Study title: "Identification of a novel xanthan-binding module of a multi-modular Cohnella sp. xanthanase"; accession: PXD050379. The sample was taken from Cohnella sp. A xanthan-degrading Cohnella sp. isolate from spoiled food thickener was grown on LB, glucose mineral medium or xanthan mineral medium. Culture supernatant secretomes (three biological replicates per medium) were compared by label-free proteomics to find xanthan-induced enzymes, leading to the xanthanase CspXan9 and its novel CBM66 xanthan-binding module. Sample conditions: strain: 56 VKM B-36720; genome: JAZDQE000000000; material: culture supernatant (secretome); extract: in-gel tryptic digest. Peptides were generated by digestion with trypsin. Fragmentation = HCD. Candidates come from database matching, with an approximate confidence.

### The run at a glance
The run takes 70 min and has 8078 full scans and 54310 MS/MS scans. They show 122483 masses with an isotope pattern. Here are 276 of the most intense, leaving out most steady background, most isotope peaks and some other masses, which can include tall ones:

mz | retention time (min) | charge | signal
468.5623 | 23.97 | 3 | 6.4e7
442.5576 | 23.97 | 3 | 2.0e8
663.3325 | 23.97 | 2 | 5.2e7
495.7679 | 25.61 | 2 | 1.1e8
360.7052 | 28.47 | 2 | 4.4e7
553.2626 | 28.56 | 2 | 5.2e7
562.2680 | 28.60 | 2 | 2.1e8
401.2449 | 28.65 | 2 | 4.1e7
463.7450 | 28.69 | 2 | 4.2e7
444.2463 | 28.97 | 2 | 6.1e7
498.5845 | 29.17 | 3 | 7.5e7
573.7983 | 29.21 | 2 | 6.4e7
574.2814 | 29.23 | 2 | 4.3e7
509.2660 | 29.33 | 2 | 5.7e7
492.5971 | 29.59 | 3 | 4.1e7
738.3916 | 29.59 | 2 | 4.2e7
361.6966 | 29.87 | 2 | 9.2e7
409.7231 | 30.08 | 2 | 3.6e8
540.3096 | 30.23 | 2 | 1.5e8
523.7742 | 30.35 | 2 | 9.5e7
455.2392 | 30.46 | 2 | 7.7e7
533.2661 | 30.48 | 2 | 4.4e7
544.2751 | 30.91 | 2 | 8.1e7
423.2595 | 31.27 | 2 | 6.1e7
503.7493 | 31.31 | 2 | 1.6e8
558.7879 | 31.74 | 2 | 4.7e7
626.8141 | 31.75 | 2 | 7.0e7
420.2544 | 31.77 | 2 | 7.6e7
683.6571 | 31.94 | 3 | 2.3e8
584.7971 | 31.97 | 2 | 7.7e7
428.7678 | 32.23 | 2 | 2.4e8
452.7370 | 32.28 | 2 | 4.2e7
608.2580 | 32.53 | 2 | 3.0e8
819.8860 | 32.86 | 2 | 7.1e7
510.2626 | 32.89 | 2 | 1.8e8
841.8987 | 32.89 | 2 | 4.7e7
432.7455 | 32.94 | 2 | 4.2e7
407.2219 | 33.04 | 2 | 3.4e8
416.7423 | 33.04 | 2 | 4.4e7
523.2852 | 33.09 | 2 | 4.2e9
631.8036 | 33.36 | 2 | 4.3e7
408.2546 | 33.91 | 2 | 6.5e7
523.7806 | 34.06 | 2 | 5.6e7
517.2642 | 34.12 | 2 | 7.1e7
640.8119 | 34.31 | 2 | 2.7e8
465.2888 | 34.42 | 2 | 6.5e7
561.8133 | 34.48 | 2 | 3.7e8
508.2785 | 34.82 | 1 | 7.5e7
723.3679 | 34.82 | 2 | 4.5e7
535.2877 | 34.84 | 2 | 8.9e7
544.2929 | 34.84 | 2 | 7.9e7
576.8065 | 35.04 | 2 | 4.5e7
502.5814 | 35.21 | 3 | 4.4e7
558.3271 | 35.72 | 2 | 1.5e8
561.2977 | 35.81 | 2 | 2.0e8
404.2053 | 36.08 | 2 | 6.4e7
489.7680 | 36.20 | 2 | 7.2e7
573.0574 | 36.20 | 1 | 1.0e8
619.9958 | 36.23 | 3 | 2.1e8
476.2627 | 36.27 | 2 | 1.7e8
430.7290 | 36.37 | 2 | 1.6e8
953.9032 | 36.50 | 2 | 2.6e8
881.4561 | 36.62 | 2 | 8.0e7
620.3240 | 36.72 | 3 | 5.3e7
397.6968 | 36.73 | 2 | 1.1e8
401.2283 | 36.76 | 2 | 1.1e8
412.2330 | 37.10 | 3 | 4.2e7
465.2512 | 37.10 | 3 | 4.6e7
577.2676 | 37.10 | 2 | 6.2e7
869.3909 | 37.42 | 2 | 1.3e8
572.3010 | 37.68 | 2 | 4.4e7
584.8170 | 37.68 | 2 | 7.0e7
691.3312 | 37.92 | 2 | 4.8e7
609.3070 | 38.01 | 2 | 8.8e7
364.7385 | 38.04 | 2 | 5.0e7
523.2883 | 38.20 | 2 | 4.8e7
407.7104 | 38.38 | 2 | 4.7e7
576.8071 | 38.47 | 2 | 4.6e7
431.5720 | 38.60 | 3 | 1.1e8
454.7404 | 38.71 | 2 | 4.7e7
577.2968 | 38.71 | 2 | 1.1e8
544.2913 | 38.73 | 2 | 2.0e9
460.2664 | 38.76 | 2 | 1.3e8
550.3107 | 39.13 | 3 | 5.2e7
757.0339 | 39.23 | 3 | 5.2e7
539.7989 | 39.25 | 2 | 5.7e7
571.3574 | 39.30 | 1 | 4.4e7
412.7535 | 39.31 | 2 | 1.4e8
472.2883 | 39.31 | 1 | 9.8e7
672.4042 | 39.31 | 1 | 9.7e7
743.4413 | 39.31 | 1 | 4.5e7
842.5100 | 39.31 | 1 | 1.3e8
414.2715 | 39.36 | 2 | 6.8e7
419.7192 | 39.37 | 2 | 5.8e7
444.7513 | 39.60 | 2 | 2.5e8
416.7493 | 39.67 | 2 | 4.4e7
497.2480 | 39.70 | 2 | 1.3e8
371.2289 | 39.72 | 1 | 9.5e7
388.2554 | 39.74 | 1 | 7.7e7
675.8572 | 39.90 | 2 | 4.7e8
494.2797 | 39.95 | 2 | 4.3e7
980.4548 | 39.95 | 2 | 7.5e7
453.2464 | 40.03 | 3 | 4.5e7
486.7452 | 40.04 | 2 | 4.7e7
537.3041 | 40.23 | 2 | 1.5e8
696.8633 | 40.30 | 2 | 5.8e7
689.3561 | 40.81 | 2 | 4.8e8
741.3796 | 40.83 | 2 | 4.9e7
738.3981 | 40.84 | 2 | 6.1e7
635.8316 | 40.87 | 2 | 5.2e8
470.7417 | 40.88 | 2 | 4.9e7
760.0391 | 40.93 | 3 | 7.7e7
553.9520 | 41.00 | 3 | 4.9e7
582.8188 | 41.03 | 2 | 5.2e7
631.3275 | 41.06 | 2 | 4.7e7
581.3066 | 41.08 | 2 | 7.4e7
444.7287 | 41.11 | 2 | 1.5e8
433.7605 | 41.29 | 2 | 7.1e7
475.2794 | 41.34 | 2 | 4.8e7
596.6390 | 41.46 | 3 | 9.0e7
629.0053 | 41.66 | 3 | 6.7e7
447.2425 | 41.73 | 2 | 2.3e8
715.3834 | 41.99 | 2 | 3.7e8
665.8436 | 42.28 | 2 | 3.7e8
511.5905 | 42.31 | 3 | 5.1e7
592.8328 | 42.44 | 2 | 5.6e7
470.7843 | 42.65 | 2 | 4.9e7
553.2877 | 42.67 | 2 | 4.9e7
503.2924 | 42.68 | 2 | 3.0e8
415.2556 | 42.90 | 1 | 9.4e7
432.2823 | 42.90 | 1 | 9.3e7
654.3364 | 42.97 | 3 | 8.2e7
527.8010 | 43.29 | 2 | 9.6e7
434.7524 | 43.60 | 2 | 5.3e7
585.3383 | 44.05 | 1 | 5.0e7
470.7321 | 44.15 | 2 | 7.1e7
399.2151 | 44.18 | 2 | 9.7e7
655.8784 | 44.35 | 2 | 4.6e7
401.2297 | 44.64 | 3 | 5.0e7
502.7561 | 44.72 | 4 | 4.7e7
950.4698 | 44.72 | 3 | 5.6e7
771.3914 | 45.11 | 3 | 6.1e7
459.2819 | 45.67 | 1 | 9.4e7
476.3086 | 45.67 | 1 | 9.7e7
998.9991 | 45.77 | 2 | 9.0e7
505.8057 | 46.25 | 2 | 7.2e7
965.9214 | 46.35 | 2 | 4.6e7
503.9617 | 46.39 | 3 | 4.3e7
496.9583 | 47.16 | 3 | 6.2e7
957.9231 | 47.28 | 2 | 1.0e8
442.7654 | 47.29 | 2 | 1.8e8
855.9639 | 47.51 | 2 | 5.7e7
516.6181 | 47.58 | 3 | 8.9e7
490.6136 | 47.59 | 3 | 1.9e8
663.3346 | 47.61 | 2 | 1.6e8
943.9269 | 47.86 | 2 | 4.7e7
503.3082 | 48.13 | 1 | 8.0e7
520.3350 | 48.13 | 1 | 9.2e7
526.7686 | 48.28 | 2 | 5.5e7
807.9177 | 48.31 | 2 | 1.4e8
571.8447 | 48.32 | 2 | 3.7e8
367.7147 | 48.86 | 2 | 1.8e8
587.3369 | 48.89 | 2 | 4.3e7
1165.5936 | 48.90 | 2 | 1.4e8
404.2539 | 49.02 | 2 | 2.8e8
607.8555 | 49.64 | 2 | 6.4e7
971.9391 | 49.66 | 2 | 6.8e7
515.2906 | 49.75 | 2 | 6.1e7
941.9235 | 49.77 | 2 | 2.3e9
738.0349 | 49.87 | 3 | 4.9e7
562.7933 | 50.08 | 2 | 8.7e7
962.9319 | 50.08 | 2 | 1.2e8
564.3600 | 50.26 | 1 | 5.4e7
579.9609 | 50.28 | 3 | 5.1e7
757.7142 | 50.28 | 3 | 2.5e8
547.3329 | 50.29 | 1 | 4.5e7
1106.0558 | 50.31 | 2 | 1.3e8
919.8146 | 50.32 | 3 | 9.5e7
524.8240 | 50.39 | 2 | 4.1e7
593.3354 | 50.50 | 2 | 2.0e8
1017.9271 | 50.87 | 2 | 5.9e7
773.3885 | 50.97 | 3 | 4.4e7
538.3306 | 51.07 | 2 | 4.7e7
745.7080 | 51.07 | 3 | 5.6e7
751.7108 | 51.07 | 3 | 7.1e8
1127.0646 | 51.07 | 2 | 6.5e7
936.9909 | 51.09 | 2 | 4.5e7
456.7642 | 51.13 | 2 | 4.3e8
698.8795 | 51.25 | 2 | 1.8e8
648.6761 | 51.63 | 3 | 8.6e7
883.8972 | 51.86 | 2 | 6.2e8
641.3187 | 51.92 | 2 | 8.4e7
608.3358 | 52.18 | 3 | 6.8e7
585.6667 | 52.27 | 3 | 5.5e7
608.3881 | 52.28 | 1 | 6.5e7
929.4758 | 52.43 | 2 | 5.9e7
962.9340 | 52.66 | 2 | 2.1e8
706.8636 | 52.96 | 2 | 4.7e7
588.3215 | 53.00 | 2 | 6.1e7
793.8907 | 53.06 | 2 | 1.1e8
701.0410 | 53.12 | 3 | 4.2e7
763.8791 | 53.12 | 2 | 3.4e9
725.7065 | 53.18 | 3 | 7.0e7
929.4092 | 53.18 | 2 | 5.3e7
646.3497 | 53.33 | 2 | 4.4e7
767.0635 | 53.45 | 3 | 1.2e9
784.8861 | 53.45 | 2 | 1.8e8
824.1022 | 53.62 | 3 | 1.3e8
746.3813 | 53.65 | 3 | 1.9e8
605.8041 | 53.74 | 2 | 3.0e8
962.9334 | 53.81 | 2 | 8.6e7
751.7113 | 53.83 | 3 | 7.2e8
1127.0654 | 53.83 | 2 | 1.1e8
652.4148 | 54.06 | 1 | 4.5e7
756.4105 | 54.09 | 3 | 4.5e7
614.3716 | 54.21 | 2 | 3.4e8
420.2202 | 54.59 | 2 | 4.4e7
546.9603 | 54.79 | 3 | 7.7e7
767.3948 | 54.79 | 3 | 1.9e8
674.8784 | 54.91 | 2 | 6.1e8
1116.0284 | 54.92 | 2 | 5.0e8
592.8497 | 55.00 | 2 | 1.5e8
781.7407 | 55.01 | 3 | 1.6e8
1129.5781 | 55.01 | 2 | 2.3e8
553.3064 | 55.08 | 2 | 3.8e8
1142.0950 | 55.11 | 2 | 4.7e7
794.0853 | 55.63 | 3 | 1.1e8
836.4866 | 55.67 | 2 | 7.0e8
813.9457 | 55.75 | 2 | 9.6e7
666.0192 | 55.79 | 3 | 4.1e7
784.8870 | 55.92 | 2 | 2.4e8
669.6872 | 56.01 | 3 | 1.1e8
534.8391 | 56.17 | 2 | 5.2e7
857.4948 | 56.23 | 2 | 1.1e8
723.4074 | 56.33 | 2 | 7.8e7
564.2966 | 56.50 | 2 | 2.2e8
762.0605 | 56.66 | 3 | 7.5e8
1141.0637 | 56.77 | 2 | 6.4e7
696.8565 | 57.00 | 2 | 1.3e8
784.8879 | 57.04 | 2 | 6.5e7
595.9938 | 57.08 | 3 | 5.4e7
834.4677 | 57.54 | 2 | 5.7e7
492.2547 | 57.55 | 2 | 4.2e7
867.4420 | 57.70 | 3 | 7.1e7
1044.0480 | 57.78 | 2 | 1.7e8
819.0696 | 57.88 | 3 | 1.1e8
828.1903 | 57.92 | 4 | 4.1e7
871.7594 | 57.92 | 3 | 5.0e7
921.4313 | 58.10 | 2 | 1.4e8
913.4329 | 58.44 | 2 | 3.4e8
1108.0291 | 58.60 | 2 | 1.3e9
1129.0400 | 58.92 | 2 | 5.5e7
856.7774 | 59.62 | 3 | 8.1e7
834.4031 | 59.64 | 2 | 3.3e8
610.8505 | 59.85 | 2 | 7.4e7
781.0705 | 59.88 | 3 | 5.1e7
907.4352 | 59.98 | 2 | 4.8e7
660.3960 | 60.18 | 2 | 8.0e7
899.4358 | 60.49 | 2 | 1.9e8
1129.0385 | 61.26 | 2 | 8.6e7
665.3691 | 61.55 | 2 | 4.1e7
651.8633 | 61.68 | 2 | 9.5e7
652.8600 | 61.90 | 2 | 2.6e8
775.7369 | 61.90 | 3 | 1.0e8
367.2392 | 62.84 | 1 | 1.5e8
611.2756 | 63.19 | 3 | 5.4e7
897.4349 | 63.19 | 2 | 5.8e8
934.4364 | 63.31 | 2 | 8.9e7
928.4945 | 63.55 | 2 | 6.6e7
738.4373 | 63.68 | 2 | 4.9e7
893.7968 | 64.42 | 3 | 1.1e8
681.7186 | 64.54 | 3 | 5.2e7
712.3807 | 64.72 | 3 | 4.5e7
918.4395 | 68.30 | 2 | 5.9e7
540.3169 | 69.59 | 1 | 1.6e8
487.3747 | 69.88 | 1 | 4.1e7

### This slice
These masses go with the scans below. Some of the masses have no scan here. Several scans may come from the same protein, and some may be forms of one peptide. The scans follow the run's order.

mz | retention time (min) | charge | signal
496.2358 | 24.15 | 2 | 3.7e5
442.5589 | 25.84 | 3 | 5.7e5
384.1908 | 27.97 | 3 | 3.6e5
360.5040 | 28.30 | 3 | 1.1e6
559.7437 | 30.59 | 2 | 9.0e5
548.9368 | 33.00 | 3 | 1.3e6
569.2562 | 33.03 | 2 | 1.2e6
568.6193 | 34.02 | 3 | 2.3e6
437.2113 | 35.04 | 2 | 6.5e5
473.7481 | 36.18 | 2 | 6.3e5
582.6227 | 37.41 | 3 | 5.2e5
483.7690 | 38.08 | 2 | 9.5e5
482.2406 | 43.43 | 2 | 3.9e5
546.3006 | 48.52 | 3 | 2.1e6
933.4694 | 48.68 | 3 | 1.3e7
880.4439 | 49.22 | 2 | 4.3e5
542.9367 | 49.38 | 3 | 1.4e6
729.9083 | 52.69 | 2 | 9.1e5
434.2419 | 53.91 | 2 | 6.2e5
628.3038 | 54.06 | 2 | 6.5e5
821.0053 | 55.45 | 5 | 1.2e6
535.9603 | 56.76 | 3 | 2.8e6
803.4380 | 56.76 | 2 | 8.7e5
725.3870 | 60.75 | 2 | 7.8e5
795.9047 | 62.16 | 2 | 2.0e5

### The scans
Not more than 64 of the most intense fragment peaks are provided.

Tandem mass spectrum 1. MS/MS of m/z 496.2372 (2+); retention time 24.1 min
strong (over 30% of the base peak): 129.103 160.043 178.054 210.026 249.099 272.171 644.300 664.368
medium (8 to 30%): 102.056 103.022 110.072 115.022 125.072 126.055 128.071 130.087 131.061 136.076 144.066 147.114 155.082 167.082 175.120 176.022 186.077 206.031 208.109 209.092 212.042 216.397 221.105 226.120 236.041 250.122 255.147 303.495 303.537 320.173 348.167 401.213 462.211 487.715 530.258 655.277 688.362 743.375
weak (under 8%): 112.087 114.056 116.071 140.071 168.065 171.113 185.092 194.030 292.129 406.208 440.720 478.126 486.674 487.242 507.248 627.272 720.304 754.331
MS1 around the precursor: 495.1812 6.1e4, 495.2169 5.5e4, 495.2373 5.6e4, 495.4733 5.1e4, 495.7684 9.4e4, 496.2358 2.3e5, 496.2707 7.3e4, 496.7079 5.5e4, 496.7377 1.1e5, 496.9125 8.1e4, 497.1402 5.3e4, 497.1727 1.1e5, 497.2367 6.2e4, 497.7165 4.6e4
Best candidate: [-17.0265]-QHVNEEPR (prob. 99%)
Fragment ions:
249.099,b2
272.171,y2
644.300,y5
743.375,y6
102.056,imm(E)
221.105,a2
175.120,y1
348.167,b3
530.258,y4
110.072,imm(H)
401.213,y3
255.147,y2-NH3
320.173,a3
462.211,b4
487.715,precursor-NH3^2
112.087,imm(R-NH3)
627.272,y5-NH3
440.720,y7^2
720.304,b6

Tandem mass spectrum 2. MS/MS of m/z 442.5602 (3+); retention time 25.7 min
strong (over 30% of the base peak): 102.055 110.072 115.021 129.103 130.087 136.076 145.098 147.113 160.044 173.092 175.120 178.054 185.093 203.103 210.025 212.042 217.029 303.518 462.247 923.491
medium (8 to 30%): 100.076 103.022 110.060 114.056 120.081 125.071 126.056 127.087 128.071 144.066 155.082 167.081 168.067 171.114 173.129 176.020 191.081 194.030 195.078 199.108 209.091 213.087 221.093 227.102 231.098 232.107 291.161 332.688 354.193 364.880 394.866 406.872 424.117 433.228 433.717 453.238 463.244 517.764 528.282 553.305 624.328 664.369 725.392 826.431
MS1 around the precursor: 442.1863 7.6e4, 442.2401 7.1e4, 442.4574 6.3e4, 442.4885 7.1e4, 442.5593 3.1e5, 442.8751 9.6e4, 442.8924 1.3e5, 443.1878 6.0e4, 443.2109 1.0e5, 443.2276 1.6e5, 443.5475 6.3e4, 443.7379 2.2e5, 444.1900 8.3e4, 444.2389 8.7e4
Best candidate: unidentified

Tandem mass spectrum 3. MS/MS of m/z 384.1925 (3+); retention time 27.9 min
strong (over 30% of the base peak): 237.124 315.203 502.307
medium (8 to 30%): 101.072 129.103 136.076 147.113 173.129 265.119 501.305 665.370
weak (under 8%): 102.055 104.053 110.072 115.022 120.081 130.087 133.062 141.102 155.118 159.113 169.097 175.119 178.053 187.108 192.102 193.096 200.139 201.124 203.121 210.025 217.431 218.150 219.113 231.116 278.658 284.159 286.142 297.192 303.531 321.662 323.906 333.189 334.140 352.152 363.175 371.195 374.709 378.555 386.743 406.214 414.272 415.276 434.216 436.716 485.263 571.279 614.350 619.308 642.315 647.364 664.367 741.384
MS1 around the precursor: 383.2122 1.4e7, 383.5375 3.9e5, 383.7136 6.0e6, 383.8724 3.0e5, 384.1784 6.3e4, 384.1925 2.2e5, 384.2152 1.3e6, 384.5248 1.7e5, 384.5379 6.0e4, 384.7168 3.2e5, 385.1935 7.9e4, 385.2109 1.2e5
Best candidate: not identified

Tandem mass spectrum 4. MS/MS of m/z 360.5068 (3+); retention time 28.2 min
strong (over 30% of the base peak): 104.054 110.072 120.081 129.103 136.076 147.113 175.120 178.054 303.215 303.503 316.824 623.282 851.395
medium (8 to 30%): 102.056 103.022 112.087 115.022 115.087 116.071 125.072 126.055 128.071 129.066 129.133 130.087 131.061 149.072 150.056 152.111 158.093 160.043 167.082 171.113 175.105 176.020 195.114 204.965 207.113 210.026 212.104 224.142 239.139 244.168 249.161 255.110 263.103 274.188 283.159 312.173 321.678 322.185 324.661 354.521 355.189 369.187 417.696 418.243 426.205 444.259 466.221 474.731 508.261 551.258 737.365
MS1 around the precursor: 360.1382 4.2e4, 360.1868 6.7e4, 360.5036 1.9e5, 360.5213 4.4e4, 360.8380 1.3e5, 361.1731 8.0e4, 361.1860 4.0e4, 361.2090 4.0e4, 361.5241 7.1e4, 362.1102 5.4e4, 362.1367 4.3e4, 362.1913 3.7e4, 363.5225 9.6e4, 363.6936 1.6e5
Best candidate: MPNGDFDKR (prob. 90%)
Fragment ions:
104.054,imm(M)
175.120,y1
303.215,y2
120.081,imm(F)
316.824,y8^3
851.395,y7
474.731,y8^2
737.365,y6
466.221,y8-NH3^2
418.243,y3
426.205,y7^2
112.087,imm(R-NH3)
369.187,y6^2
158.093,y1-NH3
417.696,y7-NH3^2
283.159,y4^2
152.111,y2^2

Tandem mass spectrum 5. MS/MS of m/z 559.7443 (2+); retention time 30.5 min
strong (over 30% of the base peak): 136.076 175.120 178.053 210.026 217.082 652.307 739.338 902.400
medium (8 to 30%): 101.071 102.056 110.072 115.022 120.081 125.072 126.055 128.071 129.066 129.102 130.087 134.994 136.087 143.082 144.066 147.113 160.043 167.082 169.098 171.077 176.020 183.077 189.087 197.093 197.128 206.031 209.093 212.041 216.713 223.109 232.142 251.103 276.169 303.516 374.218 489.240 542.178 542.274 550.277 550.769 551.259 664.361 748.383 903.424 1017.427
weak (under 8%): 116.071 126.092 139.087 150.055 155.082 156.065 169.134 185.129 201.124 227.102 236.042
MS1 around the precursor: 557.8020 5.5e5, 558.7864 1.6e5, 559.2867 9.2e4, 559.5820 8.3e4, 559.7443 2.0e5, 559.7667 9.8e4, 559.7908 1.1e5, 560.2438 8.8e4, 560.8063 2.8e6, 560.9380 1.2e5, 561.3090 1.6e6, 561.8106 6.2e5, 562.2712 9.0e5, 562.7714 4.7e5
Best candidate: TDYSYDAAGR (prob. 99%)
Fragment ions:
136.076,imm(Y)
739.338,y7
902.400,y8
652.307,y6
217.082,b2
175.120,y1
489.240,y5
374.218,y4
189.087,a2
232.142,y2
1017.427,y9

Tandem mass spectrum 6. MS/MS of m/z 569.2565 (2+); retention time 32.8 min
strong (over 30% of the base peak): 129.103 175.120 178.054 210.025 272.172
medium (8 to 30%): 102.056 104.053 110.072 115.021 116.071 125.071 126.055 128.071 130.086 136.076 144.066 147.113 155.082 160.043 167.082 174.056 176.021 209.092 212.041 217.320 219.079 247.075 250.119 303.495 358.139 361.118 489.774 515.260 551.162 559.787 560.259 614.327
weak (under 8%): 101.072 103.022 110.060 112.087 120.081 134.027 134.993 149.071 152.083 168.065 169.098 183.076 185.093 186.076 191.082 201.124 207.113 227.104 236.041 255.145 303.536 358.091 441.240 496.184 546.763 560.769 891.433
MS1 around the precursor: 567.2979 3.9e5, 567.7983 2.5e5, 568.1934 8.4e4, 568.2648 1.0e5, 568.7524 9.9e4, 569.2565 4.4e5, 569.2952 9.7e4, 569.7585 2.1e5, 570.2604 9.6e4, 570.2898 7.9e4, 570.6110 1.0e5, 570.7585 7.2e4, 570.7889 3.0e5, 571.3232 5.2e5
Best candidate: MDNYVQDPR (prob. 99%)
Fragment ions:
272.172,y2
175.120,y1
136.076,imm(Y)
104.053,imm(M)
614.327,y5
515.260,y4
247.075,b2
361.118,b3
219.079,a2
101.072,imm(Q)
891.433,y7
112.087,imm(R-NH3)
255.145,y2-NH3

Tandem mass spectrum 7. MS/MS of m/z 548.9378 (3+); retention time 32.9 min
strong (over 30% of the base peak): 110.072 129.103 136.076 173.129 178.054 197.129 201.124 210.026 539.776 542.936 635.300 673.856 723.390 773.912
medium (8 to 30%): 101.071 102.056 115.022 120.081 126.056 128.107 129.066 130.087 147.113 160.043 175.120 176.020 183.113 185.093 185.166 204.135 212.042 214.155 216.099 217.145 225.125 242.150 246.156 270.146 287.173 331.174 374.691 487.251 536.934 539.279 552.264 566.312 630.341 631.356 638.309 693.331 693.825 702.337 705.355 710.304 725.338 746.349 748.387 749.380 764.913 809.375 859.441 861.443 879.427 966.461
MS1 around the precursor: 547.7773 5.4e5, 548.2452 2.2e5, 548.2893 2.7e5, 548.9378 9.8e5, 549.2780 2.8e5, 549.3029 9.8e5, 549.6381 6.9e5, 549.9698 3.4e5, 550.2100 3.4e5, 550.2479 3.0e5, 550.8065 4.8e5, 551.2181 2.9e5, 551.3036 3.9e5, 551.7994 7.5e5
Best candidate: unassigned

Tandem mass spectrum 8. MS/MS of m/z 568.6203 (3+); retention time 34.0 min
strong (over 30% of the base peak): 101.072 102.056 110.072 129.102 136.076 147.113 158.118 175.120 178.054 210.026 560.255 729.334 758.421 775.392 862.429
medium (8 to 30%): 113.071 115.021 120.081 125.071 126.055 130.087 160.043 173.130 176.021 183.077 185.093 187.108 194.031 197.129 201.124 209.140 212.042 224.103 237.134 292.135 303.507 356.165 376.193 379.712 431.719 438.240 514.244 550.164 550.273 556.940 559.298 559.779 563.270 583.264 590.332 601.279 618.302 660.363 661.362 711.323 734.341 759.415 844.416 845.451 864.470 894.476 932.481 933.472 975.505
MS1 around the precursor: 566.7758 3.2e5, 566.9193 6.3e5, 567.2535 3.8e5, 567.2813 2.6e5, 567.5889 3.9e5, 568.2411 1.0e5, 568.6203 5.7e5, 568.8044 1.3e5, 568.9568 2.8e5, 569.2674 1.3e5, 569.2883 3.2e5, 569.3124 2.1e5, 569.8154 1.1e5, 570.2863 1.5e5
Best candidate: HVNYSQLSDDEIRK (prob. 99%)
Fragment ions:
862.429,y7
729.334,b6
129.102,y1-H2O
110.072,imm(H)
775.392,y6
136.076,imm(Y)
102.056,imm(E)
147.113,y1
101.072,imm(Q)
583.264,b5-H2O
130.087,y1-NH3
514.244,b4
975.505,y8
237.134,b2
292.135,b5-H2O^2
601.279,b5
209.140,a2
660.363,y5
711.323,b6-H2O
431.719,y7^2
356.165,b6-H2O^2
844.416,y7-H2O

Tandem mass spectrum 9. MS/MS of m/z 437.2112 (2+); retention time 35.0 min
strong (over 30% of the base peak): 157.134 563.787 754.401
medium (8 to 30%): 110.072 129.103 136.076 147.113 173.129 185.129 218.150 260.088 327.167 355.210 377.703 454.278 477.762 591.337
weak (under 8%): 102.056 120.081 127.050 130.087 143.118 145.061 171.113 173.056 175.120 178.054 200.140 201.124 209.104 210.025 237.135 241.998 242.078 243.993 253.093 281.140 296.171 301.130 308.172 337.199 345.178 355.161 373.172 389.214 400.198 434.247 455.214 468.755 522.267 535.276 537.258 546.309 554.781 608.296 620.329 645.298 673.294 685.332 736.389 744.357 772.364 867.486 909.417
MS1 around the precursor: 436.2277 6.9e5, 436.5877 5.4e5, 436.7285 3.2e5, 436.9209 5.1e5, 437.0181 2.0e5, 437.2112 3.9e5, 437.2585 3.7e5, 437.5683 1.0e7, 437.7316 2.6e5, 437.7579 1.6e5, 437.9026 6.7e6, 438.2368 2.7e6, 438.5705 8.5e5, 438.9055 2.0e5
Best candidate: unassigned
Several fragments fit a peptide of similar m/z: ALGDSIYHVHAK/3 at m/z 437.57, with y1 147.113, b2 185.129, y2 218.150, y3 355.210, y4 454.278, y5 591.337, y6 754.401, y7 867.486

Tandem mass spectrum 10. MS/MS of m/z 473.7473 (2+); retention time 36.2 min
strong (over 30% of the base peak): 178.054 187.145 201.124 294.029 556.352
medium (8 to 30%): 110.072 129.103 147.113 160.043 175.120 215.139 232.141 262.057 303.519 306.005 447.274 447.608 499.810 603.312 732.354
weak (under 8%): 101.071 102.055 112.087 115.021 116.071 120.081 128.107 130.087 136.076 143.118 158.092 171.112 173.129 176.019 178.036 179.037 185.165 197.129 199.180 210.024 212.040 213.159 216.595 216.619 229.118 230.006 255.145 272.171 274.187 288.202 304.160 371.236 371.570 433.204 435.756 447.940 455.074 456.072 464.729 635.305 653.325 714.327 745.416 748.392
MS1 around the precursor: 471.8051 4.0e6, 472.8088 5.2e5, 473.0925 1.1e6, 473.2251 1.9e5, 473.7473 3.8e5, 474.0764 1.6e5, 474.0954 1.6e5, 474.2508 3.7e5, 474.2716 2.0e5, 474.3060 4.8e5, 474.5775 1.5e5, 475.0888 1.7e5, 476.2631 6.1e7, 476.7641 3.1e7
Best candidate: TLEGLEER (prob. 70%)
Fragment ions:
187.145,a2
732.354,y6
175.120,y1
603.312,y5
215.139,b2
102.055,imm(E)
304.160,y2
158.092,y1-NH3
112.087,imm(R-NH3)
197.129,b2-H2O
433.204,y3

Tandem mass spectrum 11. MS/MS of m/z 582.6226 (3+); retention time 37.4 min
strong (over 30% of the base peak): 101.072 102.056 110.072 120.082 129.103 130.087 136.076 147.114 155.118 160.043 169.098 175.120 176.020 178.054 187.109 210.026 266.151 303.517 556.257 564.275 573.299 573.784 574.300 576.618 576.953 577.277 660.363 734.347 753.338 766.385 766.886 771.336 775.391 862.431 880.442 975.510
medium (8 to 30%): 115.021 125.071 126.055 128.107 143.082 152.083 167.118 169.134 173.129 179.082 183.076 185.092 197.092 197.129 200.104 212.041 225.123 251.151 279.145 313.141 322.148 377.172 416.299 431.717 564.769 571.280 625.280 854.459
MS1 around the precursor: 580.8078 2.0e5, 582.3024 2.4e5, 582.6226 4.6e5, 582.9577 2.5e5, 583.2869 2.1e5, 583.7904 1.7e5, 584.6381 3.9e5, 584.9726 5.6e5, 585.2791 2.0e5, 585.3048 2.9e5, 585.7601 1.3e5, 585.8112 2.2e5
Compared with scan 8, the neutral mass is about 42.01 Da heavier. Recurring here: scan 8's y1, y5, y6, y7, y7^2 and y8. Shifted by that mass: that scan's b2 to 279.145, b4 to 556.257, b6 to 771.336.
Best candidate: [+42.0106]-HVNYSQLSDDEIRK (prob. 80%)
Fragment ions:
862.431,y7
129.103,y1-H2O
136.076,imm(Y)
775.391,y6
147.114,y1
771.336,b6
102.056,imm(E)
576.953,precursor-NH3^3
101.072,imm(Q)
556.257,b4
975.510,y8
130.087,y1-NH3
576.618,precursor-H2O^3
753.338,b6-H2O
660.363,y5
110.072,imm(H)
734.347,y12^2
625.280,b5-H2O
152.083,a1
377.172,b6-H2O^2
431.717,y7^2
313.141,b5-H2O^2
416.299,y3
322.148,b5^2
279.145,b2
251.151,a2

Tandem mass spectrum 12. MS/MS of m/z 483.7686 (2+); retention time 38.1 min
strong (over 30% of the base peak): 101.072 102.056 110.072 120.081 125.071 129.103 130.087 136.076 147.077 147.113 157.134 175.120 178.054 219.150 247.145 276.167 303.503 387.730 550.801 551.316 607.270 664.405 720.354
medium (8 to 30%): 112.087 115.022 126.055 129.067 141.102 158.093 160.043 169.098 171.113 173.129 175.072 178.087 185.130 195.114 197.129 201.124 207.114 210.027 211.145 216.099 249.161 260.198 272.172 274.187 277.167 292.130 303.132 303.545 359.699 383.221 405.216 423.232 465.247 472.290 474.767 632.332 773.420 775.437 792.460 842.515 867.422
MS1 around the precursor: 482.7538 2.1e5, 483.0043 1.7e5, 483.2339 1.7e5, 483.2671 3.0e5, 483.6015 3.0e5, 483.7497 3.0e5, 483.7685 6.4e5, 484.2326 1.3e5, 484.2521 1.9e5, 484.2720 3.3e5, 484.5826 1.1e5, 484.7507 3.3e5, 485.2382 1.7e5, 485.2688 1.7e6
Best candidate: SSQLYQLK (prob. 70%)
Fragment ions:
136.076,imm(Y)
276.167,y4^2
129.103,y1-H2O
101.072,imm(Q)
551.316,y4
147.113,y1
664.405,y5
130.087,y1-NH3
147.077,a2
260.198,y2
775.437,y6-NH3
175.072,b2
474.767,precursor-H2O^2
405.216,internal-QLY
792.460,y6
303.132,b3

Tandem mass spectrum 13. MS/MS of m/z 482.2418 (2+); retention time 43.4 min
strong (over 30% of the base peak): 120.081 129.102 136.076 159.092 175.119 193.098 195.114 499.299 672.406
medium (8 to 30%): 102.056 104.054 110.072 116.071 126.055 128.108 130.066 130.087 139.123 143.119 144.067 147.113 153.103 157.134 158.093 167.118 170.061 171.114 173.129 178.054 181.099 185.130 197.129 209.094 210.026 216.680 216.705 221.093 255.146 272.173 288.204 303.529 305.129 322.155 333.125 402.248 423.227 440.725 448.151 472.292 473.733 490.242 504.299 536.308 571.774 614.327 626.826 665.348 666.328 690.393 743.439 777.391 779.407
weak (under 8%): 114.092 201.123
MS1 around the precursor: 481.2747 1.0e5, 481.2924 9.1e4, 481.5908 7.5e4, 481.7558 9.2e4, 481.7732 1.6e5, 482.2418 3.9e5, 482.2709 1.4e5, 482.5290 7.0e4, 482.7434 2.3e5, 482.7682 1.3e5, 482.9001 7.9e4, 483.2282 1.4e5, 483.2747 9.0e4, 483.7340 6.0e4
Best candidate: WYDPGLGR (prob. 98%)
Fragment ions:
499.299,y5
136.076,imm(Y)
175.119,y1
159.092,imm(W)
614.327,y6
322.155,a2
777.391,y7
158.093,y1-NH3
402.248,y4

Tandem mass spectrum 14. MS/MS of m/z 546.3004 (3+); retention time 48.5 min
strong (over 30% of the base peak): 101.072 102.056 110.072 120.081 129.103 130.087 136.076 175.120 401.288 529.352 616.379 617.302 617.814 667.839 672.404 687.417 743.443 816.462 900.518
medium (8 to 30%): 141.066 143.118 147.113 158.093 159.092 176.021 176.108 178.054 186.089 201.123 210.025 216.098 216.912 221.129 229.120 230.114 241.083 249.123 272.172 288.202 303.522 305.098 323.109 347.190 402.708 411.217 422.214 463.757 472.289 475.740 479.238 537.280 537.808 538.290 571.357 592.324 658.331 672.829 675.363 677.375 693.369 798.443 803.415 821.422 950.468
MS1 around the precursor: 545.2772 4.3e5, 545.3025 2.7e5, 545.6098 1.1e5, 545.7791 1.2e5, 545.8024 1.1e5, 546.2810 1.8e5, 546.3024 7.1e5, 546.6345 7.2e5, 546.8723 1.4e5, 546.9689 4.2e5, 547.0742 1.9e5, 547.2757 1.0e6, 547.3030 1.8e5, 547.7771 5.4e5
Best candidate: NAVHGLTQEASQLIR (prob. 99%)
Fragment ions:
616.379,y5
687.417,y6
175.120,y1
816.462,y7
102.056,imm(E)
110.072,imm(H)
101.072,imm(Q)
401.288,y3
529.352,y4
592.324,b6
158.093,a2
821.422,b8
288.202,y2
693.369,b7
950.468,b9
675.363,b7-H2O
186.089,b2
475.740,b9^2
463.757,y8-H2O^2
479.238,b5
803.415,b8-H2O
411.217,b8^2
422.214,b4
347.190,b7^2
798.443,y7-H2O
402.708,b8-NH3^2

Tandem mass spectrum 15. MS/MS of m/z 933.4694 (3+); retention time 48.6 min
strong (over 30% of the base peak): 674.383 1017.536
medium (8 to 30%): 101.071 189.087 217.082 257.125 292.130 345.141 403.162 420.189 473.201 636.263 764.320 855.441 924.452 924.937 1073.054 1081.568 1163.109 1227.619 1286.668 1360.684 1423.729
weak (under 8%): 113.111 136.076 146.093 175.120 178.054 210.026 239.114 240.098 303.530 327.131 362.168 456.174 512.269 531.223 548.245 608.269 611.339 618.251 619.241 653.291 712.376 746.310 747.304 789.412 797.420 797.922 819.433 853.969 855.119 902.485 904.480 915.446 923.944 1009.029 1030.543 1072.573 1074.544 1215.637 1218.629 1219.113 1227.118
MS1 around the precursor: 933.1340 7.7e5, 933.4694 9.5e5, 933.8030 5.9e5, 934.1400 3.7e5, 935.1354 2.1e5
Best candidate: none found

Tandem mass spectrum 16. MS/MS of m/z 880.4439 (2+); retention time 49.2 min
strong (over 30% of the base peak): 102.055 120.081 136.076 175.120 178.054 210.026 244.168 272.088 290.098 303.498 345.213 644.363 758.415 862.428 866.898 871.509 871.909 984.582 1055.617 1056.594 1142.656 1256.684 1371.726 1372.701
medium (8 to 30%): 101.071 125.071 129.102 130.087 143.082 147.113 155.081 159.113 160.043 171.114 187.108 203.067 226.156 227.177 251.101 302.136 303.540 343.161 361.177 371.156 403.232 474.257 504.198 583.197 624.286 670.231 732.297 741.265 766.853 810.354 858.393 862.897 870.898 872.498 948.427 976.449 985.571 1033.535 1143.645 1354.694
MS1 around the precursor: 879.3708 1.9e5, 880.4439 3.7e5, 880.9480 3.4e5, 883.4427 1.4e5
Best candidate: SDSVDNSAILNGIETPK (prob. 99%)
Fragment ions:
871.509,y8
984.582,y9
1055.617,y10
758.415,y7
244.168,y2
272.088,b3-H2O
1371.726,y13
290.098,b3
1142.656,y11
871.909,precursor-NH3^2
1256.684,y12
345.213,y3
644.363,y6
102.055,imm(E)
371.156,b4-H2O
129.102,y1-H2O
147.113,y1
474.257,y4
203.067,b2
227.177,internal-IL
302.136,internal-DSV
130.087,y1-NH3
187.108,internal-SV
171.114,internal-GI
1354.694,y13-NH3
226.156,y2-H2O
159.113,internal-SV-CO
504.198,b5

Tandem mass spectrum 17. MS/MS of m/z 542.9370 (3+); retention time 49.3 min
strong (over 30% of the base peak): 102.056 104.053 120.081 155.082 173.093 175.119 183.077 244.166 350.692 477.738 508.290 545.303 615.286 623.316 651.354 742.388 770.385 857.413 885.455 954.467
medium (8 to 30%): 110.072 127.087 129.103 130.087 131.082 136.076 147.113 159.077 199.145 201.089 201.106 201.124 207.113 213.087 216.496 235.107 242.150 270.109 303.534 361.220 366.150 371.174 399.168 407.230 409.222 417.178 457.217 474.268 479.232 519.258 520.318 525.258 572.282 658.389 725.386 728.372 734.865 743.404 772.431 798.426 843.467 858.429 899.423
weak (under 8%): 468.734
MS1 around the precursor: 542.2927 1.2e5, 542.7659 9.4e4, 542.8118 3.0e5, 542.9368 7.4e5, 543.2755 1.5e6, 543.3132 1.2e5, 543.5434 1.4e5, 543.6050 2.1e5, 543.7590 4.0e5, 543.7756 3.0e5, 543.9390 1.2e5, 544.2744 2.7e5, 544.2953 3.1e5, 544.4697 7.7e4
Best candidate: SAGRQN[+0.9840]LEFDFSVR (prob. 65%); or SAGRQ[+0.9840]NLEFDFSVR (prob. 30%)
Fragment ions for the leading candidate:
120.081,imm(F)
857.413,b8
770.385,y6
508.290,y4
623.316,y5
175.119,y1
102.056,imm(E)
615.286,b6
734.865,y12^2
728.372,b7
131.082,a2
361.220,y3
899.423,y7
159.077,b2
457.217,internal-GRQN[+0.9840]

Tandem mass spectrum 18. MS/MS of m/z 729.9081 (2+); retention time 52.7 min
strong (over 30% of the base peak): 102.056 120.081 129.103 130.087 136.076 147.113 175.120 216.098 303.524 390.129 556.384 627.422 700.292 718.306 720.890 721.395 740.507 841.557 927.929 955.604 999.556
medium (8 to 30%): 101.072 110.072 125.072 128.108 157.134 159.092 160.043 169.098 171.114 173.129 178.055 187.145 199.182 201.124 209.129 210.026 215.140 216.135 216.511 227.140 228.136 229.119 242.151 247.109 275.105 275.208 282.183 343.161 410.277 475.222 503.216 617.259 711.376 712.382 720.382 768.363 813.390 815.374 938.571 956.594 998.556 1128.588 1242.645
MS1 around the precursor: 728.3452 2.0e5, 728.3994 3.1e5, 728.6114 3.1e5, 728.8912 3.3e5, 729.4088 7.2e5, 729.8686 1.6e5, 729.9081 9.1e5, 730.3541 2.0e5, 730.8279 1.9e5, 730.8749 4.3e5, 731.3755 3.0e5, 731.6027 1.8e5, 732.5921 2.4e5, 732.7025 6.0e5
Best candidate: not identified

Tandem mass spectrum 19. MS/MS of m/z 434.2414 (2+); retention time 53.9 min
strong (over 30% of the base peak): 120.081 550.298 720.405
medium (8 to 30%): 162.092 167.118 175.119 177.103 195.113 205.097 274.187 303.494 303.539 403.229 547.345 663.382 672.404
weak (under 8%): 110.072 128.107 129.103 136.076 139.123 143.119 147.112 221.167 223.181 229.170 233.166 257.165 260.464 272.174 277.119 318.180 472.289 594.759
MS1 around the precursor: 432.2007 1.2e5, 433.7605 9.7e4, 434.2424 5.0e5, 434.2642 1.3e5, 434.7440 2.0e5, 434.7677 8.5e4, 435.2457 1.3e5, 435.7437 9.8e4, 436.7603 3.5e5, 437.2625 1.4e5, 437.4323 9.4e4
Best candidate: FGIFEVR (prob. 99%)
Fragment ions:
120.081,imm(F)
550.298,y4
720.405,y6
274.187,y2
663.382,y5
205.097,b2
175.119,y1
403.229,y3
177.103,a2
318.180,b3
277.119,internal-FE

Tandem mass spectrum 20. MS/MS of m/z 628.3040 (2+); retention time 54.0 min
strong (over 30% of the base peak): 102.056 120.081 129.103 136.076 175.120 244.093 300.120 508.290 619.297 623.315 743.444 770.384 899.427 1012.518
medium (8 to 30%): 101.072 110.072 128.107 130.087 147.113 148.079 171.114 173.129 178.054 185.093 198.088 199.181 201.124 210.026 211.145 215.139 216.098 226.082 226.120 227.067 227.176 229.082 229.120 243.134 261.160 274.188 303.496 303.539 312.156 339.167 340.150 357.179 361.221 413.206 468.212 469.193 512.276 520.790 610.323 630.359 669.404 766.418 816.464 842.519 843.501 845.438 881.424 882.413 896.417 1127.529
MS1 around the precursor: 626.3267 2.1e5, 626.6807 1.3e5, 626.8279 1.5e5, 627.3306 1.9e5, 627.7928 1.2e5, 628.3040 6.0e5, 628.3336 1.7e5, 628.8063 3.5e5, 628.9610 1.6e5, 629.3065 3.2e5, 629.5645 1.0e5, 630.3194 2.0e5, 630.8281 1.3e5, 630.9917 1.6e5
Best candidate: QN[+0.9840]LEFDFSVR (prob. 95%)
Fragment ions:
770.384,y6
619.297,precursor-H2O^2
120.081,imm(F)
623.315,y5
175.120,y1
899.427,y7
508.290,y4
102.056,imm(E)
244.093,b2
1012.518,y8
340.150,b3-NH3
361.221,y3
101.072,a1
243.134,internal-LE
226.082,b2-H2O
357.179,b3
216.098,a2
881.424,y7-H2O
215.139,internal-LE-CO
201.124,internal-N[+0.9840]L-CO
339.167,b3-H2O
1127.529,y9
312.156,y5^2
227.067,b2-NH3
469.193,b4-NH3
229.120,internal-N[+0.9840]L
468.212,b4-H2O
274.188,y2
882.413,y7-NH3

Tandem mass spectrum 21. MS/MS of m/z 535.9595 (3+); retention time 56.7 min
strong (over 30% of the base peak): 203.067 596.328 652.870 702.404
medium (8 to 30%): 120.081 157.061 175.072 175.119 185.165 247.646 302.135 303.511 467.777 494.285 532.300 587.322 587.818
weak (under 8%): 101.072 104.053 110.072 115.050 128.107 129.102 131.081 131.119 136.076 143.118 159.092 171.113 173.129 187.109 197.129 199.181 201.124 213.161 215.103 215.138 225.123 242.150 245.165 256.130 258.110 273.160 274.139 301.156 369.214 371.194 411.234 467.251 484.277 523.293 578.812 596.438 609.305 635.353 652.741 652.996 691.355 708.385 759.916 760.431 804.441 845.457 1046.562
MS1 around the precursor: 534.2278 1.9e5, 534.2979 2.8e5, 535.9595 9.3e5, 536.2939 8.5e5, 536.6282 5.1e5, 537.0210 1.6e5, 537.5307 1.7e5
Best candidate: SDVLQELIVDYRR (prob. 99%)
Fragment ions:
652.870,y10^2
596.328,y9^2
702.404,y11^2
203.067,b2
302.135,b3
587.818,y9-NH3^2
532.300,y8^2
175.072,a2
494.285,y3
467.777,y7^2
175.119,y1
587.322,y9-H2O^2
247.646,y3^2
185.165,internal-VL-CO
136.076,imm(Y)
759.916,y12^2
371.194,internal-LQE
242.150,internal-LQ
101.072,imm(Q)
213.161,internal-VL
274.139,a3
258.110,internal-QE
484.277,internal-LQEL
691.355,y5-NH3
187.109,internal-DV-CO
609.305,y4
411.234,y6^2
523.293,y8-H2O^2
804.441,y6-NH3
708.385,y5
215.103,internal-DV
1046.562,y8-NH3

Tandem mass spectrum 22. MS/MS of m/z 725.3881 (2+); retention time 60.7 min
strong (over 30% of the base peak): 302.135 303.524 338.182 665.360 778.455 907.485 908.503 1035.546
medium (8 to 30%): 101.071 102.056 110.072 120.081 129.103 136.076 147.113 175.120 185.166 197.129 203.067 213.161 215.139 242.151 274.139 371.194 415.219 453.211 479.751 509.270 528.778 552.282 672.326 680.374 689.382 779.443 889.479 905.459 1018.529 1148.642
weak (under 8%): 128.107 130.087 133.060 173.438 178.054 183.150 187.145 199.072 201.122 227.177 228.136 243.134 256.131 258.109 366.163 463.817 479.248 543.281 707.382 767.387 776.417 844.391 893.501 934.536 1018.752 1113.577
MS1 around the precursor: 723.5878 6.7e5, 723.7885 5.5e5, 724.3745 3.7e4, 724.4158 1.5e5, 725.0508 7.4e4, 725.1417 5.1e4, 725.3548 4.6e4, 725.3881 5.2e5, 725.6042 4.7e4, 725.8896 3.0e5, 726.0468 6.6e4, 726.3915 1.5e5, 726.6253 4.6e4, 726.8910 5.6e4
Relative to scan 21, the neutral mass is about 156.10 Da lighter. Shared peaks include scan 21's b2, b3 and y1. Shifted by that mass: that scan's y3 to 338.182 (y2 here), y4 to 453.211 (y3 here), y5 to 552.282 (y4 here).
Best candidate: SDVLQELIVDYR (prob. 99%)
Fragment ions:
302.135,b3
338.182,y2
1035.546,y8
907.485,y7
665.360,y5
778.455,y6
1018.529,y8-NH3
552.282,y4
1148.642,y9
453.211,y3
175.120,y1
136.076,imm(Y)
242.151,internal-LQ
203.067,b2
415.219,b4
371.194,internal-LQE
213.161,internal-VL
274.139,a3
185.166,internal-VL-CO
509.270,y8-H2O^2
889.479,y7-H2O
102.056,imm(E)
672.326,b6
215.139,internal-EL-CO
101.071,imm(Q)
543.281,b5
243.134,internal-EL
767.387,b7-H2O
258.109,internal-QE
227.177,internal-LI

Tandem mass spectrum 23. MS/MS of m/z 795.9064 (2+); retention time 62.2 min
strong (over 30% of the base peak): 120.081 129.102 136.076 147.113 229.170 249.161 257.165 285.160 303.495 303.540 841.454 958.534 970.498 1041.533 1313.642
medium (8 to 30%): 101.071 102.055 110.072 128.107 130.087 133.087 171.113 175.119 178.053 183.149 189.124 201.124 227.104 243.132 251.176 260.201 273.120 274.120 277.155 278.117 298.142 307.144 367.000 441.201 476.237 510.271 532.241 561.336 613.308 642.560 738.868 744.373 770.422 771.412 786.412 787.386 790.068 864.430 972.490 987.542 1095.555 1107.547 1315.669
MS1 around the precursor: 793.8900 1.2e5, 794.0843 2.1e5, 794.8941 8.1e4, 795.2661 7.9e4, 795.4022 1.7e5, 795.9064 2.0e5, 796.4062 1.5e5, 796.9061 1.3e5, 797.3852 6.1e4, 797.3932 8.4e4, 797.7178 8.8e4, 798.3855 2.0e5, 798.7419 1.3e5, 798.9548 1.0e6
Best candidate: YLSNAAEAFISTFR at M+1 (prob. 99%)
Fragment ions:
136.076,imm(Y)
249.161,a2
1041.533,y9
841.454,y7
1313.642,y12
120.081,imm(F)
970.498,y8
175.119,y1
277.155,b2
102.055,imm(E)
510.271,y4
770.422,y6
532.241,b5-NH3
1095.555,y10-NH3
273.120,internal-SNA

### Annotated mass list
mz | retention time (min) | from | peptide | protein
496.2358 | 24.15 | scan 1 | [-17.0265]-QHVNEEPR | YqzM family protein (A0ABT6TER7)
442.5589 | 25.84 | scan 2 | no label | -
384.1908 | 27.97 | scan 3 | no label | -
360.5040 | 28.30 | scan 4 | MPNGDFDKR | pdaB
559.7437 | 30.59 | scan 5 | TDYSYDAAGR | RHS repeat-associated core domain-containing protein (A0ABT6TRX3)
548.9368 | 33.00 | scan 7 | no label | -
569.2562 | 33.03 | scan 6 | MDNYVQDPR | YqzM family protein (A0ABT6TER7)
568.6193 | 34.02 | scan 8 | HVNYSQLSDDEIRK | pdaB
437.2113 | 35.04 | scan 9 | no label | -
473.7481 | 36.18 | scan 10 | TLEGLEER (uncertain) | Class I SAM-dependent rRNA methyltransferase (A0ABT6TIG5), if the peptide is right
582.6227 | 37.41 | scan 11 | [+42.0106]-HVNYSQLSDDEIRK (uncertain) | pdaB, if the peptide is right
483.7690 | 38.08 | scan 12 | SSQLYQLK (uncertain) | RHS repeat-associated core domain-containing protein (A0ABT6TRX3), if the peptide is right
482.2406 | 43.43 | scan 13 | WYDPGLGR | RHS repeat-associated core domain-containing protein (A0ABT6TRX3)
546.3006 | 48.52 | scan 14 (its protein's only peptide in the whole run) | NAVHGLTQEASQLIR | DUF948 domain-containing protein (A0ABT6TJ93) (rests on one peptide)
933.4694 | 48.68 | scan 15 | no label | -
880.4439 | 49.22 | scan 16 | SDSVDNSAILNGIETPK | RHS repeat-associated core domain-containing protein (A0ABT6TRX3)
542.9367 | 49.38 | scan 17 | SAGRQN[+0.9840]LEFDFSVR (site uncertain) | Uncharacterized protein (A0ABT6TU73)
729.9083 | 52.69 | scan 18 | no label | -
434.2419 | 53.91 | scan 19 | FGIFEVR | Class I SAM-dependent rRNA methyltransferase (A0ABT6TIG5)
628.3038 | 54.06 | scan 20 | QN[+0.9840]LEFDFSVR | Uncharacterized protein (A0ABT6TU73)
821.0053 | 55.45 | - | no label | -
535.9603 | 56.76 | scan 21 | SDVLQELIVDYRR | Uncharacterized protein (A0ABT6TU73)
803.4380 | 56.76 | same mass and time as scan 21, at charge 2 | SDVLQELIVDYRR | Uncharacterized protein (A0ABT6TU73)
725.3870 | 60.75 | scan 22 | SDVLQELIVDYR | Uncharacterized protein (A0ABT6TU73)
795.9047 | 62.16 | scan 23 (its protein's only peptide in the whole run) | YLSNAAEAFISTFR at M+1 | DNA-binding transcriptional LysR family regulator (A0A3D9IAL5) (rests on one peptide)

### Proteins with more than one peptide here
- Scans 1 and 6: 2 peptides of YqzM family protein (KB449_05155, A0ABT6TER7, Cohnella hashimotonis). These scans cover residues 1-17 of its 49 residues.
- Scans 4 and 8: 2 peptides of Polysaccharide deacetylase family sporulation protein PdaB (pdaB, A0ABT6T9D6, Cohnella hashimotonis). These scans cover residues 118-131 and 153-161 of its 261 residues. Scan 11 may belong here too.
- Scans 5, 13 and 16: 3 peptides of RHS repeat-associated core domain-containing protein (KB449_32005, A0ABT6TRX3, Cohnella hashimotonis). These scans cover residues 31-47, 754-763 and 1306-1313 of its 1566 residues. Scan 12 may belong here too.
- Scans 17, 20, 21 and 22: 4 peptides of Uncharacterized protein (KB449_30635, A0ABT6TU73, Cohnella hashimotonis). These scans cover residues 50-63 and 88-100 of its 115 residues.